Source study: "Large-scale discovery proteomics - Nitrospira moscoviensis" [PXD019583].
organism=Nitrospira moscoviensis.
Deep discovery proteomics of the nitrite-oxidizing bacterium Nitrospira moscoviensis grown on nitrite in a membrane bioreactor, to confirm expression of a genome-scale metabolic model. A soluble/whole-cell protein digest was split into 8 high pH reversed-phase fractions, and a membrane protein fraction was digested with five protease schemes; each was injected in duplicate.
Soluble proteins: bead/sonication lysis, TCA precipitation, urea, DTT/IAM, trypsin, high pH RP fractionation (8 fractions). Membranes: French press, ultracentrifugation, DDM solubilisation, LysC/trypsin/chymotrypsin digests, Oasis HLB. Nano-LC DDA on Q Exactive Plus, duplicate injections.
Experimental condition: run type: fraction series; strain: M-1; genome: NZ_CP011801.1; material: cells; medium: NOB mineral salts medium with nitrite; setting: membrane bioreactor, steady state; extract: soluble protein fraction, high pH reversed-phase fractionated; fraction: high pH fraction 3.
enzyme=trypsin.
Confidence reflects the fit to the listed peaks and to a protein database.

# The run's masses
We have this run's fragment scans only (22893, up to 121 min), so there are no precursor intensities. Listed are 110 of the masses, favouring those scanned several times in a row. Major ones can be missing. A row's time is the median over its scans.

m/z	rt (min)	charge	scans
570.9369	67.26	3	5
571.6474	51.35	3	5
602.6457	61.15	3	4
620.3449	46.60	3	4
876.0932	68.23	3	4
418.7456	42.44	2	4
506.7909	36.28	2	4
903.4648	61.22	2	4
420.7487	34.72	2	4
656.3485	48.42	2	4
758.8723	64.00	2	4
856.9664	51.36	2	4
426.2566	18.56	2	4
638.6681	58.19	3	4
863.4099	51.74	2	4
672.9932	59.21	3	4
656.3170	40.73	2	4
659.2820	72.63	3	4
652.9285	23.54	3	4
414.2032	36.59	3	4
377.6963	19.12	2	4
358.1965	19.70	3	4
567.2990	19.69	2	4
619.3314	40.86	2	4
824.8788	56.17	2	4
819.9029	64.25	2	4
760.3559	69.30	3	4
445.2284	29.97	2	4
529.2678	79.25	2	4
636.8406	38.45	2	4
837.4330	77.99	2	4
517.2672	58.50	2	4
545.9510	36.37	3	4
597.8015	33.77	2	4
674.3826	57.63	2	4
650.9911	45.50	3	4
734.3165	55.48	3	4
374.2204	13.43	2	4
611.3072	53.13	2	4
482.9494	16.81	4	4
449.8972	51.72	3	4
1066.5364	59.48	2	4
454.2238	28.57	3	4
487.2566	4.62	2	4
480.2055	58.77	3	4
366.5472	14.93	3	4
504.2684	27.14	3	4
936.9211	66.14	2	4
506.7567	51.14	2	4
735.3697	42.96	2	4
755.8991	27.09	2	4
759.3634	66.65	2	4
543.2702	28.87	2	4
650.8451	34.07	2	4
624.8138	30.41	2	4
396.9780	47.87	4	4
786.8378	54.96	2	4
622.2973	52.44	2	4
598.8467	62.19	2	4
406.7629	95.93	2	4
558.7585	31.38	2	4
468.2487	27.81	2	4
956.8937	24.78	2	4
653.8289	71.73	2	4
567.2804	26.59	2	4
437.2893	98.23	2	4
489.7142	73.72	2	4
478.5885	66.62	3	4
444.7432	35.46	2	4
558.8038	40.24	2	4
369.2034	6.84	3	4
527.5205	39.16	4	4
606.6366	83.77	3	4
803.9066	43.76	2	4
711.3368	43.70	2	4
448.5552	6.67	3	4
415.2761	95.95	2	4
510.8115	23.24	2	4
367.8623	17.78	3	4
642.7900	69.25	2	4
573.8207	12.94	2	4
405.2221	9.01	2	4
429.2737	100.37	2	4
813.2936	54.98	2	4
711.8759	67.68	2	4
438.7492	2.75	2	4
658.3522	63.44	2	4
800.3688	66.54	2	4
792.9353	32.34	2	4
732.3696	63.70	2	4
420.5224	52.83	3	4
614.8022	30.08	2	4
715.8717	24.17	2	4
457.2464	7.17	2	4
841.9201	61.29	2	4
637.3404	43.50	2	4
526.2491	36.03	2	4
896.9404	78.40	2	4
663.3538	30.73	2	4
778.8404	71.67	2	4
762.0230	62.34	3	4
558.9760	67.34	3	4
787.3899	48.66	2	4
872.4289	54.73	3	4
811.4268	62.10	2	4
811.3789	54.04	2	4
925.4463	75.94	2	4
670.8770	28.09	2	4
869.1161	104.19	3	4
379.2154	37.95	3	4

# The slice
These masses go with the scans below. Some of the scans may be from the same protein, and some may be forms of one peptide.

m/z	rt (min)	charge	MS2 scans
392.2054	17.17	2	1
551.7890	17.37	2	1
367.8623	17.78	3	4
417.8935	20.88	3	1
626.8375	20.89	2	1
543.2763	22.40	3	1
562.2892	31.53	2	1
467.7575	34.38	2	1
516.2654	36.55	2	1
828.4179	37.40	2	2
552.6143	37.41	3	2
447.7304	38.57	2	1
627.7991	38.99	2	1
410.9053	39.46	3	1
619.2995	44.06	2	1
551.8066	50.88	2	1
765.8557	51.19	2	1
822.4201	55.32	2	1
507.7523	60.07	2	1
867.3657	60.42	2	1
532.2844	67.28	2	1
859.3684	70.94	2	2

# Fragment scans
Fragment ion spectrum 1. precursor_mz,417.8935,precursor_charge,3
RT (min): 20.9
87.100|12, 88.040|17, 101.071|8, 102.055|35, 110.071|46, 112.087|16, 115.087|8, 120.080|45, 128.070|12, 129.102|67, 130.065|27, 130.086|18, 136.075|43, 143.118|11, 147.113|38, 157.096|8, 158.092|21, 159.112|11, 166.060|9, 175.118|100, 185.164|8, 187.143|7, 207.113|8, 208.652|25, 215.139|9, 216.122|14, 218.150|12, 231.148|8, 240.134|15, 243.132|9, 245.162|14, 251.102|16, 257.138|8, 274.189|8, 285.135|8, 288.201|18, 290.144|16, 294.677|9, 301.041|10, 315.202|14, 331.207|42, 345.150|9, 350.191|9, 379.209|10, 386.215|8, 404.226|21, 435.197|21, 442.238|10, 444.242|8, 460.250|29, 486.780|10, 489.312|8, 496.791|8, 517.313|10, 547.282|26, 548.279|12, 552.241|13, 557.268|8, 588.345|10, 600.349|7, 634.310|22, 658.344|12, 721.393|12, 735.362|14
Candidates, best first: {"KQFITSSEGVR": 0.99}
From: Membrane-bound lytic murein transglycosylase C (mltC, A0A0K2GB66)
Fragment assignments: 175.118 y1 | 274.189 y2 | 331.207 y3 | 460.250 y4 | 547.282 y5 | 634.310 y6 | 735.362 y7 | 404.226 b3 | 517.313 b4 | 158.092 y1-NH3 | 442.238 y4-H2O | 240.134 b2-NH3 | 120.080 b2-H2O++ | 386.215 b3-H2O | 600.349 b5-H2O | 101.071 immonium Q | 102.055 immonium E | 112.087 immonium R-NH3

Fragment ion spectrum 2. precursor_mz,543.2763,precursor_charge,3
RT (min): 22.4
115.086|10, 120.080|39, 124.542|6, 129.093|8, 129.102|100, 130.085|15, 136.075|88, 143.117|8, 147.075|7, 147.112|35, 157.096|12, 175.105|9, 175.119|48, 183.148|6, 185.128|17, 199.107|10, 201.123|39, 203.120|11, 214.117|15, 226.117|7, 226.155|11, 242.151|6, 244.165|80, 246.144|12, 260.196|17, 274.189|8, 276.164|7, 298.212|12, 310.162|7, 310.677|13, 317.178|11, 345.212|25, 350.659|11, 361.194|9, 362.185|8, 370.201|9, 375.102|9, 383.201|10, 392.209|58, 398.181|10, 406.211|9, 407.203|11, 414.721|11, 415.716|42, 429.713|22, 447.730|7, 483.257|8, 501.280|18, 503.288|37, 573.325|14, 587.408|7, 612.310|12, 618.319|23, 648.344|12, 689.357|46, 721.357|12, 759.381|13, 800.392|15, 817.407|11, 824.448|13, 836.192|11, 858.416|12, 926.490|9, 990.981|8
Candidates, best first: {"TRKDFYQADTQVR": 0.99}
From: 2-isopropylmalate synthase (leuA, A0A0K2G8K3)
Fragment assignments: 175.119 y1 | 274.189 y2 | 503.288 y4 | 618.319 y5 | 689.357 y6 | 817.407 y7 | 501.280 b4 | 648.344 b5 | 406.211 b6++ | 800.392 y7-NH3 | 120.080 immonium F | 136.075 immonium Y

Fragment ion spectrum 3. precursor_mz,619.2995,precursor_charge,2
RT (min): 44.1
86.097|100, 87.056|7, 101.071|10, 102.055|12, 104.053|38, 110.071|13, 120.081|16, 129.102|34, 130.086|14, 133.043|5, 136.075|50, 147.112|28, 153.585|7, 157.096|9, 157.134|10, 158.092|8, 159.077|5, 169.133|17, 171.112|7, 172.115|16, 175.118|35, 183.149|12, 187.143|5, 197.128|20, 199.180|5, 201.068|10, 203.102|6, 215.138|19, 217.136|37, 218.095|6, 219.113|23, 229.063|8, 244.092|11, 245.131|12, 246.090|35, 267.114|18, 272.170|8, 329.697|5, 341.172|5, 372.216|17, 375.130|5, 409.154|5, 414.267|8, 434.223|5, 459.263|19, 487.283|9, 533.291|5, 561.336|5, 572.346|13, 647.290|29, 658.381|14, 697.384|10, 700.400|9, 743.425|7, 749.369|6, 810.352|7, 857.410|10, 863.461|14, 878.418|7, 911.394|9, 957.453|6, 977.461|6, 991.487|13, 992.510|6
Candidates, best first: {"MNEYQIGGGLR": 0.99}
From: Uncharacterized protein (NITMOv2_0240, A0A0K2G737)
Fragment assignments: 175.118 y1 | 459.263 y5 | 572.346 y6 | 700.400 y7 | 863.461 y8 | 992.510 y9 | 246.090 b2 | 375.130 b3 | 158.092 y1-NH3 | 229.063 b2-NH3 | 218.095 a2 | 86.097 immonium L/I | 87.056 immonium N | 101.071 immonium Q | 102.055 immonium E | 104.053 immonium M | 136.075 immonium Y

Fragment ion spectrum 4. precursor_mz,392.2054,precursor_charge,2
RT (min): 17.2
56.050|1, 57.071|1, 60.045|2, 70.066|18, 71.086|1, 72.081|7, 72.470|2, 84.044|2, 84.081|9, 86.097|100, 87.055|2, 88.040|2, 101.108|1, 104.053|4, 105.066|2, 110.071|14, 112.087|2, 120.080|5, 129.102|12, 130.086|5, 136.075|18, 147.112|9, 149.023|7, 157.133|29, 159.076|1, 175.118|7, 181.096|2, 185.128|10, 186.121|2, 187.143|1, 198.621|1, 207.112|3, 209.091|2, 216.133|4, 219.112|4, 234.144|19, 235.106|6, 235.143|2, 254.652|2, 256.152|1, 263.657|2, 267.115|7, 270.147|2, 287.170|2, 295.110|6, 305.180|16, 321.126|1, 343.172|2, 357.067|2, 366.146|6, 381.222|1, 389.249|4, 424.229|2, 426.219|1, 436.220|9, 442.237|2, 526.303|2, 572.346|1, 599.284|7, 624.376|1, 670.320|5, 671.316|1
Candidates, best first: {"LAYMASK": 0.99}
From: 2-isopropylmalate synthase (leuA, A0A0K2G8K3)
Fragment assignments: 147.112 y1 | 234.144 y2 | 305.180 y3 | 436.220 y4 | 599.284 y5 | 670.320 y6 | 185.128 b2 | 129.102 y1-H2O | 130.086 y1-NH3 | 216.133 y2-H2O | 287.170 y3-H2O | 157.133 a2 | 159.076 AS internal | 207.112 AY-CO internal | 235.106 AY internal | 267.115 YM-CO internal | 295.110 YM internal | 366.146 AYM internal | 60.045 immonium S | 84.081 immonium K-NH3 | 86.097 immonium L/I | 101.108 immonium K | 104.053 immonium M | 136.075 immonium Y

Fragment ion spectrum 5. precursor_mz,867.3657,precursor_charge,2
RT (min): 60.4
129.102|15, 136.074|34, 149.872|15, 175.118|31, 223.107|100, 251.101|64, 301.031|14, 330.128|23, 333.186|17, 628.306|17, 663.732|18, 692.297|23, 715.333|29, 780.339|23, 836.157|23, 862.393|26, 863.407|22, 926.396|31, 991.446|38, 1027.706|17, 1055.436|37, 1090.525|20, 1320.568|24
Candidates, best first: {"SYVDDVEFSPM[Oxidation]DASR": 0.90}
From: 2-isopropylmalate synthase (leuA, A0A0K2G8K3)
Fragment assignments: 175.118 y1 | 333.186 y3 | 692.297 y6 | 926.396 y8 | 1055.436 y9 | 251.101 b2 | 715.333 y7-CH4SO | 862.393 y8-CH4SO | 991.446 y9-CH4SO | 1320.568 y12-CH4SO | 223.107 a2 | 330.128 VDD internal | 136.074 immonium Y

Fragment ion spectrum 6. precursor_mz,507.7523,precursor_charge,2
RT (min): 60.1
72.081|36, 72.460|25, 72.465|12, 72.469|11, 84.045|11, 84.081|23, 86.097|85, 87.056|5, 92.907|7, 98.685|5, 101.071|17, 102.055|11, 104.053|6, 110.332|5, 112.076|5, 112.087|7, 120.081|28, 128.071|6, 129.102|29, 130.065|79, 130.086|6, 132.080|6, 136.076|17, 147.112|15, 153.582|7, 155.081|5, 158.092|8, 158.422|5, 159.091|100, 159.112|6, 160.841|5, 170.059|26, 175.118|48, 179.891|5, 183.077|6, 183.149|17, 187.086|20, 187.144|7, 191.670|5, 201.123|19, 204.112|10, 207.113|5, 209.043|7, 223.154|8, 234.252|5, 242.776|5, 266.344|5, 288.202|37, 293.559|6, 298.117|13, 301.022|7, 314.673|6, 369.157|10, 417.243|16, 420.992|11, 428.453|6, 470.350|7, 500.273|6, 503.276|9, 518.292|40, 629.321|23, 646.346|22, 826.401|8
Candidates, best first: {"[Gln->pyro-Glu]-QAWQTELR": 0.99}
From: Predicted DNA-binding protein ribbon-helix-helix domain-containing protein (NITMOv2_3054, A0A0K2GES8)
Fragment assignments: 175.118 y1 | 288.202 y2 | 417.243 y3 | 518.292 y4 | 646.346 y5 | 183.077 b2 | 369.157 b3 | 158.092 y1-NH3 | 500.273 y4-H2O | 629.321 y5-NH3 | 314.673 y5-H2O++ | 84.045 a1 | 155.081 a2 | 86.097 immonium L/I | 101.071 immonium Q | 102.055 immonium E | 112.087 immonium R-NH3 | 159.091 immonium W

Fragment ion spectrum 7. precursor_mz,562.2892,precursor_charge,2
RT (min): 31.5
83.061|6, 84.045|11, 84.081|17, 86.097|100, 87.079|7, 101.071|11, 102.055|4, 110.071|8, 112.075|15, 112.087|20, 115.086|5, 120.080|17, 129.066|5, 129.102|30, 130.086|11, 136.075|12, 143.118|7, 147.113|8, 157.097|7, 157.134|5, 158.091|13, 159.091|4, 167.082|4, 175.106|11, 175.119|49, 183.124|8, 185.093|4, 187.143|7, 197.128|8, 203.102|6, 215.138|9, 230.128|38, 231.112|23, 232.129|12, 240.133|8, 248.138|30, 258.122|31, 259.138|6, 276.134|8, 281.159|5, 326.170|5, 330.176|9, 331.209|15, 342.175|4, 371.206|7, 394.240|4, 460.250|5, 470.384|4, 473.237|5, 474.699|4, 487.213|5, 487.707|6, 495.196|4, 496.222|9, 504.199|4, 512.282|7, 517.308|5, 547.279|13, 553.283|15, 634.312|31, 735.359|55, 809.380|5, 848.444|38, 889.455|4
Compared with scan 1, the neutral mass is about 128.09 Da lighter. Recurring here: scan 1's y1, y3, y4, y5, y6 and y7. Moved by the same mass: that scan's b3 to 276.134 (b2 here).
Candidates, best first: {"QFITSSEGVR": 0.99}
From: Membrane-bound lytic murein transglycosylase C (mltC, A0A0K2GB66)
Fragment assignments: 175.119 y1 | 331.209 y3 | 460.250 y4 | 547.279 y5 | 634.312 y6 | 735.359 y7 | 848.444 y8 | 276.134 b2 | 158.091 y1-NH3 | 258.122 b2-H2O | 371.206 b3-H2O | 473.237 b4-NH3 | 101.071 a1 | 248.138 a2 | 553.283 parent-H2O++ | 129.102 GV-CO internal | 157.097 GV internal | 187.143 IT-CO internal | 197.128 IT-H2O internal | 215.138 IT internal | 84.045 immonium E-H2O | 86.097 immonium L/I | 102.055 immonium E | 112.087 immonium R-NH3 | 120.080 immonium F

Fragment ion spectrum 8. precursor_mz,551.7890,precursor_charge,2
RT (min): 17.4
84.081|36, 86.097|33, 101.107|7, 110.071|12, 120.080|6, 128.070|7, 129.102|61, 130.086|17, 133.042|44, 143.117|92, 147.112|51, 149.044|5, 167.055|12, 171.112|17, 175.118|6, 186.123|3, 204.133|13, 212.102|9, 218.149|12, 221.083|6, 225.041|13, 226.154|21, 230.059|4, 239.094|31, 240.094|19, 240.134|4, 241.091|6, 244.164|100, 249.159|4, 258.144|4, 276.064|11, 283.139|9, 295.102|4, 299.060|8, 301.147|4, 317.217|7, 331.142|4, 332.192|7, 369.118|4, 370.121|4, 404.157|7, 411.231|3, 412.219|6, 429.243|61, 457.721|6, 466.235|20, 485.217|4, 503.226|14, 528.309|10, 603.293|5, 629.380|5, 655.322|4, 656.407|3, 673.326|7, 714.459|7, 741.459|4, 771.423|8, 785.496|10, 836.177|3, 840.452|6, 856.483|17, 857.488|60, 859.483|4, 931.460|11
Candidates, best first: {"GIC[Carbamidomethyl]DKVPNAK selected as M+1": 0.99}
From: 2-isopropylmalate synthase (leuA, A0A0K2G8K3)
Fragment assignments: 147.112 y1 | 218.149 y2 | 332.192 y3 | 429.243 y4 | 528.309 y5 | 656.407 y6 | 771.423 y7 | 931.460 y8 | 466.235 y8++ | 171.112 b2 | 331.142 b3 | 673.326 b6 | 129.102 y1-H2O | 130.086 y1-NH3 | 411.231 y4-H2O | 412.219 y4-NH3 | 457.721 y8-NH3++ | 655.322 b6-H2O | 143.117 a2 | 283.139 PNA internal | 404.157 C[Carbamidomethyl]DK internal | 503.226 C[Carbamidomethyl]DKV internal | 84.081 immonium K-NH3 | 86.097 immonium L/I | 101.107 immonium K | 133.042 immonium C(cam)

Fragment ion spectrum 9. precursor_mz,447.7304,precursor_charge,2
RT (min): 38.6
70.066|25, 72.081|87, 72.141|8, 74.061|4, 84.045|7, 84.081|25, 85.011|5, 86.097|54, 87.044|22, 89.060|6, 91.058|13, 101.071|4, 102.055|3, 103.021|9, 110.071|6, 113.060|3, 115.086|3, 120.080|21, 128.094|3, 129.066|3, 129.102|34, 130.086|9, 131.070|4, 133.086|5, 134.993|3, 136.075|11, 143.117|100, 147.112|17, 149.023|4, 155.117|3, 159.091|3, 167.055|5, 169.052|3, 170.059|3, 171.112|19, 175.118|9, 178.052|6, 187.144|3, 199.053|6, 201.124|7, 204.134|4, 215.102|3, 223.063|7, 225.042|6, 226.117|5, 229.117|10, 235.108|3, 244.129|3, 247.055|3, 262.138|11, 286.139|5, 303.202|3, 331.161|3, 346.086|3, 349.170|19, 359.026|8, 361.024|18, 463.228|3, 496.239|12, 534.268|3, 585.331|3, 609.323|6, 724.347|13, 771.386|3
Candidates, best first: {"AVDLFSDK": 0.99}
From: Membrane-bound lytic murein transglycosylase C (mltC, A0A0K2GB66)
Fragment assignments: 147.112 y1 | 262.138 y2 | 349.170 y3 | 496.239 y4 | 609.323 y5 | 724.347 y6 | 171.112 b2 | 286.139 b3 | 129.102 y1-H2O | 130.086 y1-NH3 | 244.129 y2-H2O | 331.161 y3-H2O | 143.117 a2 | 201.124 DL-CO internal | 215.102 VD internal | 229.117 DL internal | 235.108 FS internal | 72.081 immonium V | 84.081 immonium K-NH3 | 86.097 immonium L/I | 120.080 immonium F

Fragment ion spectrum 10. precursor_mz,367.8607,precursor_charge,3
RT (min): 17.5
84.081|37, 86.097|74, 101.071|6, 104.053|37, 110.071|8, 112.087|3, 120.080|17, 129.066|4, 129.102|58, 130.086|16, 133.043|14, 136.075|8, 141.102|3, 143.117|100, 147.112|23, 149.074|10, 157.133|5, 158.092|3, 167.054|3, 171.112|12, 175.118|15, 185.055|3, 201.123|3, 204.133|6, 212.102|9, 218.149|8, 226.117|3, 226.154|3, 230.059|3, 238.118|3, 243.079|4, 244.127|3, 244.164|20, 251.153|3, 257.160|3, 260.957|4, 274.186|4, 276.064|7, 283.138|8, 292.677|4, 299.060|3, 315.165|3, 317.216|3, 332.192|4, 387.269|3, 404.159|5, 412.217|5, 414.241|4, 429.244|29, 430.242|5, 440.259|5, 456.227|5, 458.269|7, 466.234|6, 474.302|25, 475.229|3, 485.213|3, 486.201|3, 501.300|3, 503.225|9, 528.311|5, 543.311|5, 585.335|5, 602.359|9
Candidates, best first: {"GIC[Carbamidomethyl]DKVPNAK": 0.99}
From: 2-isopropylmalate synthase (leuA, A0A0K2G8K3)
Fragment assignments: 147.112 y1 | 218.149 y2 | 332.192 y3 | 429.244 y4 | 528.311 y5 | 466.234 y8++ | 171.112 b2 | 129.102 y1-H2O | 130.086 y1-NH3 | 201.123 y2-NH3 | 315.165 y3-NH3 | 412.217 y4-NH3 | 143.117 a2 | 212.102 PN internal | 244.127 DK internal | 276.064 C[Carbamidomethyl]D internal | 283.138 PNA internal | 404.159 C[Carbamidomethyl]DK internal | 503.225 C[Carbamidomethyl]DKV internal | 84.081 immonium K-NH3 | 86.097 immonium L/I | 133.043 immonium C(cam)

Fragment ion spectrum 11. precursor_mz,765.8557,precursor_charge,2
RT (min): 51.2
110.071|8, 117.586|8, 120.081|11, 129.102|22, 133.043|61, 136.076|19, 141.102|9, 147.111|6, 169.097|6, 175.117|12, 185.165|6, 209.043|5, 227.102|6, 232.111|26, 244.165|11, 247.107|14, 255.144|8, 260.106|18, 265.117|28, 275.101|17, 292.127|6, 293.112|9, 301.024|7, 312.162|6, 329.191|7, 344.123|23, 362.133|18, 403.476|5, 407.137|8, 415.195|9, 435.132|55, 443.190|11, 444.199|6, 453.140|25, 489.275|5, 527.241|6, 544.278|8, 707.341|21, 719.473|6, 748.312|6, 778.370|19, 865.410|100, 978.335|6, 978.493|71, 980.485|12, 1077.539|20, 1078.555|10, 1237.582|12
Candidates, best first: {"EYC[Carbamidomethyl]VISAYNTGPR selected as M+1": 0.99}
From: Membrane-bound lytic murein transglycosylase C (mltC, A0A0K2GB66)
Fragment assignments: 175.117 y1 | 329.191 y3 | 544.278 y5 | 707.341 y6 | 778.370 y7 | 865.410 y8 | 978.493 y9 | 1237.582 y11 | 293.112 b2 | 453.140 b3 | 255.144 y2-NH3 | 312.162 y3-NH3 | 275.101 b2-H2O | 435.132 b3-H2O | 265.117 a2 | 232.111 C[Carbamidomethyl]V-CO internal | 260.106 C[Carbamidomethyl]V internal | 133.043 immonium C(cam) | 136.076 immonium Y

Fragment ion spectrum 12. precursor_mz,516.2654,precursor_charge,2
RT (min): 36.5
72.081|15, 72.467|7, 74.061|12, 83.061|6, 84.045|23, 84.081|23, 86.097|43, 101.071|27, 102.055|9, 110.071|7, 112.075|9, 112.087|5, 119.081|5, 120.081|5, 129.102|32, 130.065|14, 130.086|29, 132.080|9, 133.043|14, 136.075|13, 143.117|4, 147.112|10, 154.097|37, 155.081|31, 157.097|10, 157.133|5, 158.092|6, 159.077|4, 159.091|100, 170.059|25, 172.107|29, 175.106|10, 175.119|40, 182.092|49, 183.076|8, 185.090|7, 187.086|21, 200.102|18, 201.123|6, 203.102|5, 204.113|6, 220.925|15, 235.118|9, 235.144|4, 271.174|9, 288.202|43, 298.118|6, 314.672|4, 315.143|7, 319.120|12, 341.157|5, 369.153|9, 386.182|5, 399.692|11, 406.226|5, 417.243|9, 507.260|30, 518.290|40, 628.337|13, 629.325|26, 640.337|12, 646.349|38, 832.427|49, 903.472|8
Against scan 6, the neutral mass is about 17.03 Da heavier. Recurring here: scan 6's y1, y2, y3, y4 and y5. Shifted by that mass: that scan's b2 to 200.102, b3 to 386.182.
Candidates, best first: {"QAWQTELR": 0.99}
From: Predicted DNA-binding protein ribbon-helix-helix domain-containing protein (NITMOv2_3054, A0A0K2GES8)
Fragment assignments: 175.119 y1 | 288.202 y2 | 417.243 y3 | 518.290 y4 | 646.349 y5 | 832.427 y6 | 903.472 y7 | 200.102 b2 | 386.182 b3 | 158.092 y1-NH3 | 271.174 y2-NH3 | 628.337 y5-H2O | 629.325 y5-NH3 | 314.672 y5-H2O++ | 182.092 b2-H2O | 183.076 b2-NH3 | 369.153 b3-NH3 | 101.071 a1 | 172.107 a2 | 507.260 parent-H2O++ | 315.143 WQ internal | 74.061 immonium T | 84.045 immonium E-H2O | 86.097 immonium L/I | 102.055 immonium E | 112.087 immonium R-NH3 | 159.091 immonium W

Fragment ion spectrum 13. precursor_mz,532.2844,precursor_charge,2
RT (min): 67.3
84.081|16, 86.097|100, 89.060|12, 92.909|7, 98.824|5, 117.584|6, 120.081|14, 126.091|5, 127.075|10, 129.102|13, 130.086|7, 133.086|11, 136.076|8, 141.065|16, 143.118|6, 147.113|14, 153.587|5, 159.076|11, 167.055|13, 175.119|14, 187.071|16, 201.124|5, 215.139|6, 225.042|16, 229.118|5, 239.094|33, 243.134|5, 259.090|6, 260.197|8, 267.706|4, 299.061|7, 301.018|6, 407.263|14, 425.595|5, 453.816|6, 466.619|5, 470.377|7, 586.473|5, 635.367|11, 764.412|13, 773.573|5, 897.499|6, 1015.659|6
Candidates, best first: {"ADLEEVFLK": 0.99}
From: ABC-type transport system, ATP-binding component (NITMOv2_3673, A0A0K2GGH9)
Fragment assignments: 147.113 y1 | 260.197 y2 | 407.263 y3 | 635.367 y5 | 764.412 y6 | 187.071 b2 | 129.102 y1-H2O | 130.086 y1-NH3 | 159.076 a2 | 201.124 DL-CO internal | 215.139 LE-CO internal | 229.118 DL internal | 243.134 LE internal | 259.090 EE internal | 84.081 immonium K-NH3 | 86.097 immonium L/I | 120.081 immonium F

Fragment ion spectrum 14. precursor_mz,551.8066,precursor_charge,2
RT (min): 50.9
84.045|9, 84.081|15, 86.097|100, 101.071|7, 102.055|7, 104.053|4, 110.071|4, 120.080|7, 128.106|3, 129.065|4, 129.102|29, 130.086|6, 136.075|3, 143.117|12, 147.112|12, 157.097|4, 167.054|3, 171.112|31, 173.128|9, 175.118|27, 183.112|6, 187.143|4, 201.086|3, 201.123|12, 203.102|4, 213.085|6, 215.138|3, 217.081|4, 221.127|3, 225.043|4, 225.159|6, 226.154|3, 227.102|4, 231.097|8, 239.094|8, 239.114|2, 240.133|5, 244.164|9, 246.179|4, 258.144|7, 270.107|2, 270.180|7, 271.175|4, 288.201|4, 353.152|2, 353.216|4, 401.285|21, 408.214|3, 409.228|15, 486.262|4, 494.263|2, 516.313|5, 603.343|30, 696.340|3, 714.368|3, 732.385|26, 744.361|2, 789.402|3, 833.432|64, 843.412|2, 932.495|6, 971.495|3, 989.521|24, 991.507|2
Candidates, best first: {"LGVTESDLIR": 0.99}
From: Predicted DNA-binding protein ribbon-helix-helix domain-containing protein (NITMOv2_3054, A0A0K2GES8)
Fragment assignments: 175.118 y1 | 288.201 y2 | 401.285 y3 | 516.313 y4 | 603.343 y5 | 732.385 y6 | 833.432 y7 | 932.495 y8 | 989.521 y9 | 171.112 b2 | 270.180 b3 | 271.175 y2-NH3 | 714.368 y6-H2O | 408.214 y7-H2O++ | 486.262 y9-H2O++ | 353.216 b4-H2O | 143.117 a2 | 129.102 GV-CO internal | 157.097 GV internal | 173.128 VT-CO internal | 183.112 VT-H2O internal | 201.123 VT internal | 203.102 TE-CO internal | 213.085 TE-H2O internal | 217.081 ES internal | 231.097 TE internal | 240.133 GVT-H2O internal | 258.144 GVT internal | 84.045 immonium E-H2O | 86.097 immonium L/I | 102.055 immonium E

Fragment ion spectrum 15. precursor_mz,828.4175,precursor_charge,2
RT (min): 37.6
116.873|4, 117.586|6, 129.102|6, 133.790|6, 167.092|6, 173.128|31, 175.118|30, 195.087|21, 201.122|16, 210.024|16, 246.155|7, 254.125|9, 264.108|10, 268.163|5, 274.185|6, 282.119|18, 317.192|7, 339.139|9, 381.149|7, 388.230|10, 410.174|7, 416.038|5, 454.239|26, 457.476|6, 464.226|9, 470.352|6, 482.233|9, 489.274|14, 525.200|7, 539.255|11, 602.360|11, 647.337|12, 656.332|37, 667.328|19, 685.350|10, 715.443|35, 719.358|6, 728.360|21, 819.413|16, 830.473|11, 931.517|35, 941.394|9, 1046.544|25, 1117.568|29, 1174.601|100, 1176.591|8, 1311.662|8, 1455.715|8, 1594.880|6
Candidates, best first: {"TVSGHGADTDIITAAAR": 0.99}
From: 2-isopropylmalate synthase (leuA, A0A0K2G8K3)
Fragment assignments: 175.118 y1 | 246.155 y2 | 317.192 y3 | 388.230 y4 | 489.274 y5 | 602.360 y6 | 715.443 y7 | 830.473 y8 | 931.517 y9 | 1046.544 y10 | 1174.601 y12 | 1311.662 y13 | 656.332 y13++ | 1455.715 y15 | 728.360 y15++ | 201.122 b2 | 482.233 b5 | 539.255 b6 | 941.394 b10 | 719.358 y15-H2O++ | 464.226 b5-H2O | 173.128 a2 | 454.239 a5 | 819.413 parent-H2O++ | 167.092 GH-CO internal | 195.087 GH internal | 264.108 SGH-H2O internal | 282.119 SGH internal | 339.139 SGHG internal | 381.149 HGAD internal

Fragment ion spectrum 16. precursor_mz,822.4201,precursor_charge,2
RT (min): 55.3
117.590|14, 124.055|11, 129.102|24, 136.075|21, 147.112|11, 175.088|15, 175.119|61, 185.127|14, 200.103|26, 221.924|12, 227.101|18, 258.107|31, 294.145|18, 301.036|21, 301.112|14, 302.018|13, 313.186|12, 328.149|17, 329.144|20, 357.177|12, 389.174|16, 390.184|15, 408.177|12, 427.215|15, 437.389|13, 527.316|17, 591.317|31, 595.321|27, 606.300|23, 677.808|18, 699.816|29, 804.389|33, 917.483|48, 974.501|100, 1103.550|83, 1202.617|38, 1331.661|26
Candidates, best first: {"IAQEVEGPTIC[Carbamidomethyl]SLAR": 0.99}
From: 2-isopropylmalate synthase (leuA, A0A0K2G8K3)
Fragment assignments: 175.119 y1 | 606.300 y5 | 917.483 y8 | 974.501 y9 | 1103.550 y10 | 1202.617 y11 | 1331.661 y12 | 185.127 b2 | 313.186 b3 | 200.103 AQ internal | 258.107 QE internal | 329.144 AQE internal | 357.177 QEV internal

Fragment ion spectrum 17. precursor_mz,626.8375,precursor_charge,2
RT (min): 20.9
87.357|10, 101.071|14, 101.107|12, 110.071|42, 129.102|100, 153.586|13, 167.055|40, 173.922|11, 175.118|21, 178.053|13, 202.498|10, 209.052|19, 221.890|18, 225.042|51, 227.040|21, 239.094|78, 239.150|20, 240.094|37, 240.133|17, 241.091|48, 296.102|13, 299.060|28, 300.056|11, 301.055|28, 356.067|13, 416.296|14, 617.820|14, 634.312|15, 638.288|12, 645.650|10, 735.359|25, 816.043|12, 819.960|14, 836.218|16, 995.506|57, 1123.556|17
Candidates, best first: {"KQFITSSEGVR selected as M+1": 0.99}
From: Membrane-bound lytic murein transglycosylase C (mltC, A0A0K2GB66)
Fragment assignments: 175.118 y1 | 634.312 y6 | 735.359 y7 | 995.506 y9 | 239.150 b2-H2O | 240.133 b2-NH3 | 101.107 a1 | 617.820 parent-NH3++ | 101.071 immonium Q

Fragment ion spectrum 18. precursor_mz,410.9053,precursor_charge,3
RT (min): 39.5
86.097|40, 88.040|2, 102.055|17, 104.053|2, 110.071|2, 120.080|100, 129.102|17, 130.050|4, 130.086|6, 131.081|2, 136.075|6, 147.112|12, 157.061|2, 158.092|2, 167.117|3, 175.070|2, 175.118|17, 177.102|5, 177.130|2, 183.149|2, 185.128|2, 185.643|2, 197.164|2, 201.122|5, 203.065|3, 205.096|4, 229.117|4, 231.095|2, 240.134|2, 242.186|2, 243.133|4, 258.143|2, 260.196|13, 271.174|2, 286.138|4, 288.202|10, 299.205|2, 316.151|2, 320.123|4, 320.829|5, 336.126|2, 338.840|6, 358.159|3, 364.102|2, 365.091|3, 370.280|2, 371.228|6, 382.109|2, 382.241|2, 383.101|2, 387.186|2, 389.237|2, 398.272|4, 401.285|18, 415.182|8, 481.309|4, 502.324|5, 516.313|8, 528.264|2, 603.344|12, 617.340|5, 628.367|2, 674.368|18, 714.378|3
Compared with scan 14, the neutral mass is about 128.10 Da heavier. Recurring here: that scan's y1, y2, y3, y4 and y5. Shifted by that mass: that scan's b2 to 299.205 (b3 here), b3 to 398.272 (b4 here).
Candidates, best first: {"KLGVTESDLIR": 0.99}
From: Predicted DNA-binding protein ribbon-helix-helix domain-containing protein (NITMOv2_3054, A0A0K2GES8)
Fragment assignments: 175.118 y1 | 288.202 y2 | 401.285 y3 | 516.313 y4 | 603.344 y5 | 242.186 b2 | 299.205 b3 | 398.272 b4 | 628.367 b6 | 158.092 y1-NH3 | 271.174 y2-NH3 | 714.378 y6-H2O | 481.309 b5-H2O | 370.280 a4 | 240.134 GVT-H2O internal | 258.143 GVT internal | 316.151 SDL internal | 371.228 LGVT internal | 387.186 GVTE internal | 86.097 immonium L/I | 88.040 immonium D | 102.055 immonium E

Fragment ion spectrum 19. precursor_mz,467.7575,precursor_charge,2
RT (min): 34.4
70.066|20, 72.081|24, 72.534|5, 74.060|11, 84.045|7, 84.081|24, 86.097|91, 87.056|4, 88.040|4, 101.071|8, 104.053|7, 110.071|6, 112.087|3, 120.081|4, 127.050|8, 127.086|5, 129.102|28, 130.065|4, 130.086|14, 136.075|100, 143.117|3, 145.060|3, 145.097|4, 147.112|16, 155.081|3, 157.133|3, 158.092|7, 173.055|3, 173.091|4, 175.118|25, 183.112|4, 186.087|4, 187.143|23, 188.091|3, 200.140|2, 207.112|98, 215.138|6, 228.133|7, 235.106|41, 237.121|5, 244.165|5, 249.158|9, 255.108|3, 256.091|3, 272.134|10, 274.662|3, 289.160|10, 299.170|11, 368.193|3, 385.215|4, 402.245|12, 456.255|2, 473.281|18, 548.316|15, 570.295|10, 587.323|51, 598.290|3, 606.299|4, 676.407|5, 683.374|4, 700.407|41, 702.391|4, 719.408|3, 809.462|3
Candidates, best first: {"AYLNALNR": 0.99}
From: 2-isopropylmalate synthase (leuA, A0A0K2G8K3)
Fragment assignments: 175.118 y1 | 289.160 y2 | 402.245 y3 | 473.281 y4 | 587.323 y5 | 700.407 y6 | 235.106 b2 | 158.092 y1-NH3 | 272.134 y2-NH3 | 385.215 y3-NH3 | 456.255 y4-NH3 | 570.295 y5-NH3 | 683.374 y6-NH3 | 207.112 a2 | 186.087 NA internal | 200.140 LN-CO internal | 228.133 LN internal | 299.170 LNA internal | 86.097 immonium L/I | 87.056 immonium N | 112.087 immonium R-NH3 | 136.075 immonium Y

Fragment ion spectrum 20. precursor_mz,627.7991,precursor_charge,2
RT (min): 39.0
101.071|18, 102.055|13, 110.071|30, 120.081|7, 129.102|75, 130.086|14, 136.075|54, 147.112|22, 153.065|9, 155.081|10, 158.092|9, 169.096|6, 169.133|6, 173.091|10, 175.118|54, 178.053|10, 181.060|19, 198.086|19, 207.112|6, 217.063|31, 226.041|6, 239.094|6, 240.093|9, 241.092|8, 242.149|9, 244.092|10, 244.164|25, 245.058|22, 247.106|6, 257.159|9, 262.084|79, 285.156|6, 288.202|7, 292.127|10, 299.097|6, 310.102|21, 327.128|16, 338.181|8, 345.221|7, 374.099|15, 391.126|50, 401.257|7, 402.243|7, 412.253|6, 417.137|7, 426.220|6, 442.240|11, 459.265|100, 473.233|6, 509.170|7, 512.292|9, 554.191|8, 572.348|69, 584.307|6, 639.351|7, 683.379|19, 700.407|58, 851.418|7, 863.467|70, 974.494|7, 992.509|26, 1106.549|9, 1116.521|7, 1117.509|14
Candidates, best first: {"M[Oxidation]NEYQIGGGLR selected as M+1": 0.99}
From: Uncharacterized protein (NITMOv2_0240, A0A0K2G737)
Fragment assignments: 175.118 y1 | 288.202 y2 | 345.221 y3 | 402.243 y4 | 459.265 y5 | 572.348 y6 | 700.407 y7 | 863.467 y8 | 992.509 y9 | 1106.549 y10 | 262.084 b2 | 391.126 b3 | 554.191 b4 | 158.092 y1-NH3 | 442.240 y5-NH3 | 683.379 y7-NH3 | 974.494 y9-H2O | 198.086 b2-CH4SO | 245.058 b2-NH3 | 327.128 b3-CH4SO | 374.099 b3-NH3 | 242.149 QI internal | 244.092 NE internal | 285.156 IGGG internal | 292.127 YQ internal | 101.071 immonium Q | 102.055 immonium E | 136.075 immonium Y

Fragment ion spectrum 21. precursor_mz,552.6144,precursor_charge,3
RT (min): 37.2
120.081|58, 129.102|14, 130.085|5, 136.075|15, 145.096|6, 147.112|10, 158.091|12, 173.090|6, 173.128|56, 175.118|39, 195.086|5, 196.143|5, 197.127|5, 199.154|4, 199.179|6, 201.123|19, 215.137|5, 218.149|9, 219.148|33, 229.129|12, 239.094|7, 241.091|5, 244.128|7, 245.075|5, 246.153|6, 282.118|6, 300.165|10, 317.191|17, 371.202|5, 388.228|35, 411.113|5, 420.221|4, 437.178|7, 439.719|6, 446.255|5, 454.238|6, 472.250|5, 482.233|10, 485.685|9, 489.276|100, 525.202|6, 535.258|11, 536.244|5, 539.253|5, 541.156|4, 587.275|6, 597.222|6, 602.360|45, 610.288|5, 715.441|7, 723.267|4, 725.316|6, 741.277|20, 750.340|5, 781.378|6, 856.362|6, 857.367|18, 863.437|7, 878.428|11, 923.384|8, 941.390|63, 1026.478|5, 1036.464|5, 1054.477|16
Same neutral mass as scan 15, at another charge and at about the same time. Shared peaks include scan 15's b10, y1, y2, y3, y4, y5, y6 and y7.
Candidates, best first: {"TVSGHGADTDIITAAAR": 0.99}
From: 2-isopropylmalate synthase (leuA, A0A0K2G8K3)
Fragment assignments: 175.118 y1 | 246.153 y2 | 317.191 y3 | 388.228 y4 | 489.276 y5 | 602.360 y6 | 715.441 y7 | 201.123 b2 | 482.233 b5 | 539.253 b6 | 610.288 b7 | 725.316 b8 | 941.390 b10 | 1054.477 b11 | 158.091 y1-NH3 | 229.129 y2-NH3 | 300.165 y3-NH3 | 371.202 y4-NH3 | 472.250 y5-NH3 | 923.384 b10-H2O | 1036.464 b11-H2O | 173.128 a2 | 454.238 a5 | 1026.478 a11 | 145.096 TA-CO internal | 173.090 TA internal | 195.086 GH internal | 197.127 IT-H2O internal | 215.137 IT internal | 244.128 VSG internal | 282.118 SGH internal

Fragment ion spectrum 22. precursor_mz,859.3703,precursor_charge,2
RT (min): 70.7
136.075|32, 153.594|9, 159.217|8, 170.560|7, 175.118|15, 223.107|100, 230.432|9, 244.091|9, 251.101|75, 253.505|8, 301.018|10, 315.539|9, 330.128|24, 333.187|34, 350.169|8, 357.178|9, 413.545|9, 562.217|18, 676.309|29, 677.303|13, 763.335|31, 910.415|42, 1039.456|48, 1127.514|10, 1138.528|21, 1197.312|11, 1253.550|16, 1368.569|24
Compared with scan 5, this peptide measures about 15.99 Da lighter. The peaks in common include scan 5's b2, y1 and y3. Shifted by that mass: scan 5's y6 to 676.309, y8 to 910.415, y9 to 1039.456.
Candidates, best first: {"SYVDDVEFSPMDASR": 0.99}
From: 2-isopropylmalate synthase (leuA, A0A0K2G8K3)
Fragment assignments: 175.118 y1 | 333.187 y3 | 676.309 y6 | 763.335 y7 | 910.415 y8 | 1039.456 y9 | 1138.528 y10 | 1253.550 y11 | 1368.569 y12 | 251.101 b2 | 350.169 b3 | 562.217 b5-H2O | 223.107 a2 | 330.128 VDD internal | 136.075 immonium Y

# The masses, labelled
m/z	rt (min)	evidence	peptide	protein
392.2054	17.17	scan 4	LAYMASK	leuA
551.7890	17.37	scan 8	GIC[Carbamidomethyl]DKVPNAK selected as M+1	leuA
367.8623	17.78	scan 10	GIC[Carbamidomethyl]DKVPNAK	leuA
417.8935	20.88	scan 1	KQFITSSEGVR	mltC
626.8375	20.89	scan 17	KQFITSSEGVR selected as M+1	mltC
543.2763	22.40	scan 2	TRKDFYQADTQVR	leuA
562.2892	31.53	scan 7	QFITSSEGVR	mltC
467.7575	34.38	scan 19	AYLNALNR	leuA
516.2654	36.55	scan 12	QAWQTELR	Predicted DNA-binding protein ribbon-helix-helix domain-containing protein (A0A0K2GES8)
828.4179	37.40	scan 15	TVSGHGADTDIITAAAR	leuA
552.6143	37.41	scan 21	TVSGHGADTDIITAAAR	leuA
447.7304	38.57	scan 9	AVDLFSDK	mltC
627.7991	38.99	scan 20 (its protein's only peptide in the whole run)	M[Oxidation]NEYQIGGGLR selected as M+1	Uncharacterized protein (A0A0K2G737) (rests on one peptide)
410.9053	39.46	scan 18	KLGVTESDLIR	Predicted DNA-binding protein ribbon-helix-helix domain-containing protein (A0A0K2GES8)
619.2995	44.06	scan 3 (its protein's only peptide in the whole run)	MNEYQIGGGLR	Uncharacterized protein (A0A0K2G737) (rests on one peptide)
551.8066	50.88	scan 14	LGVTESDLIR	Predicted DNA-binding protein ribbon-helix-helix domain-containing protein (A0A0K2GES8)
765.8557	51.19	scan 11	EYC[Carbamidomethyl]VISAYNTGPR selected as M+1	mltC
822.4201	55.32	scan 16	IAQEVEGPTIC[Carbamidomethyl]SLAR	leuA
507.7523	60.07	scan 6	[Gln->pyro-Glu]-QAWQTELR	Predicted DNA-binding protein ribbon-helix-helix domain-containing protein (A0A0K2GES8)
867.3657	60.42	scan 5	SYVDDVEFSPM[Oxidation]DASR	leuA
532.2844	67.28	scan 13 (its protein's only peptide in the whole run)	ADLEEVFLK	ABC-type transport system, ATP-binding component (A0A0K2GGH9) (rests on one peptide)
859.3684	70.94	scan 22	SYVDDVEFSPMDASR	leuA

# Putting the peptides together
- Scans 1, 7, 9, 11 and 17: 4 peptides of Membrane-bound lytic murein transglycosylase C (mltC, A0A0K2GB66). These scans cover residues 155-162, 338-350 and 400-410 of its 410 residues.
- Scans 2, 4, 5, 8, 10, 15, 16, 19, 21 and 22: 7 peptides of 2-isopropylmalate synthase (leuA, A0A0K2G8K3). These scans cover residues 61-75, 131-145, 186-195, 250-262 and 473-504 of its 514 residues.
- Scans 6, 12, 14 and 18: 3 peptides of Predicted DNA-binding protein ribbon-helix-helix domain-containing protein (NITMOv2_3054, A0A0K2GES8). These scans cover residues 25-35 and 53-60 of its 92 residues.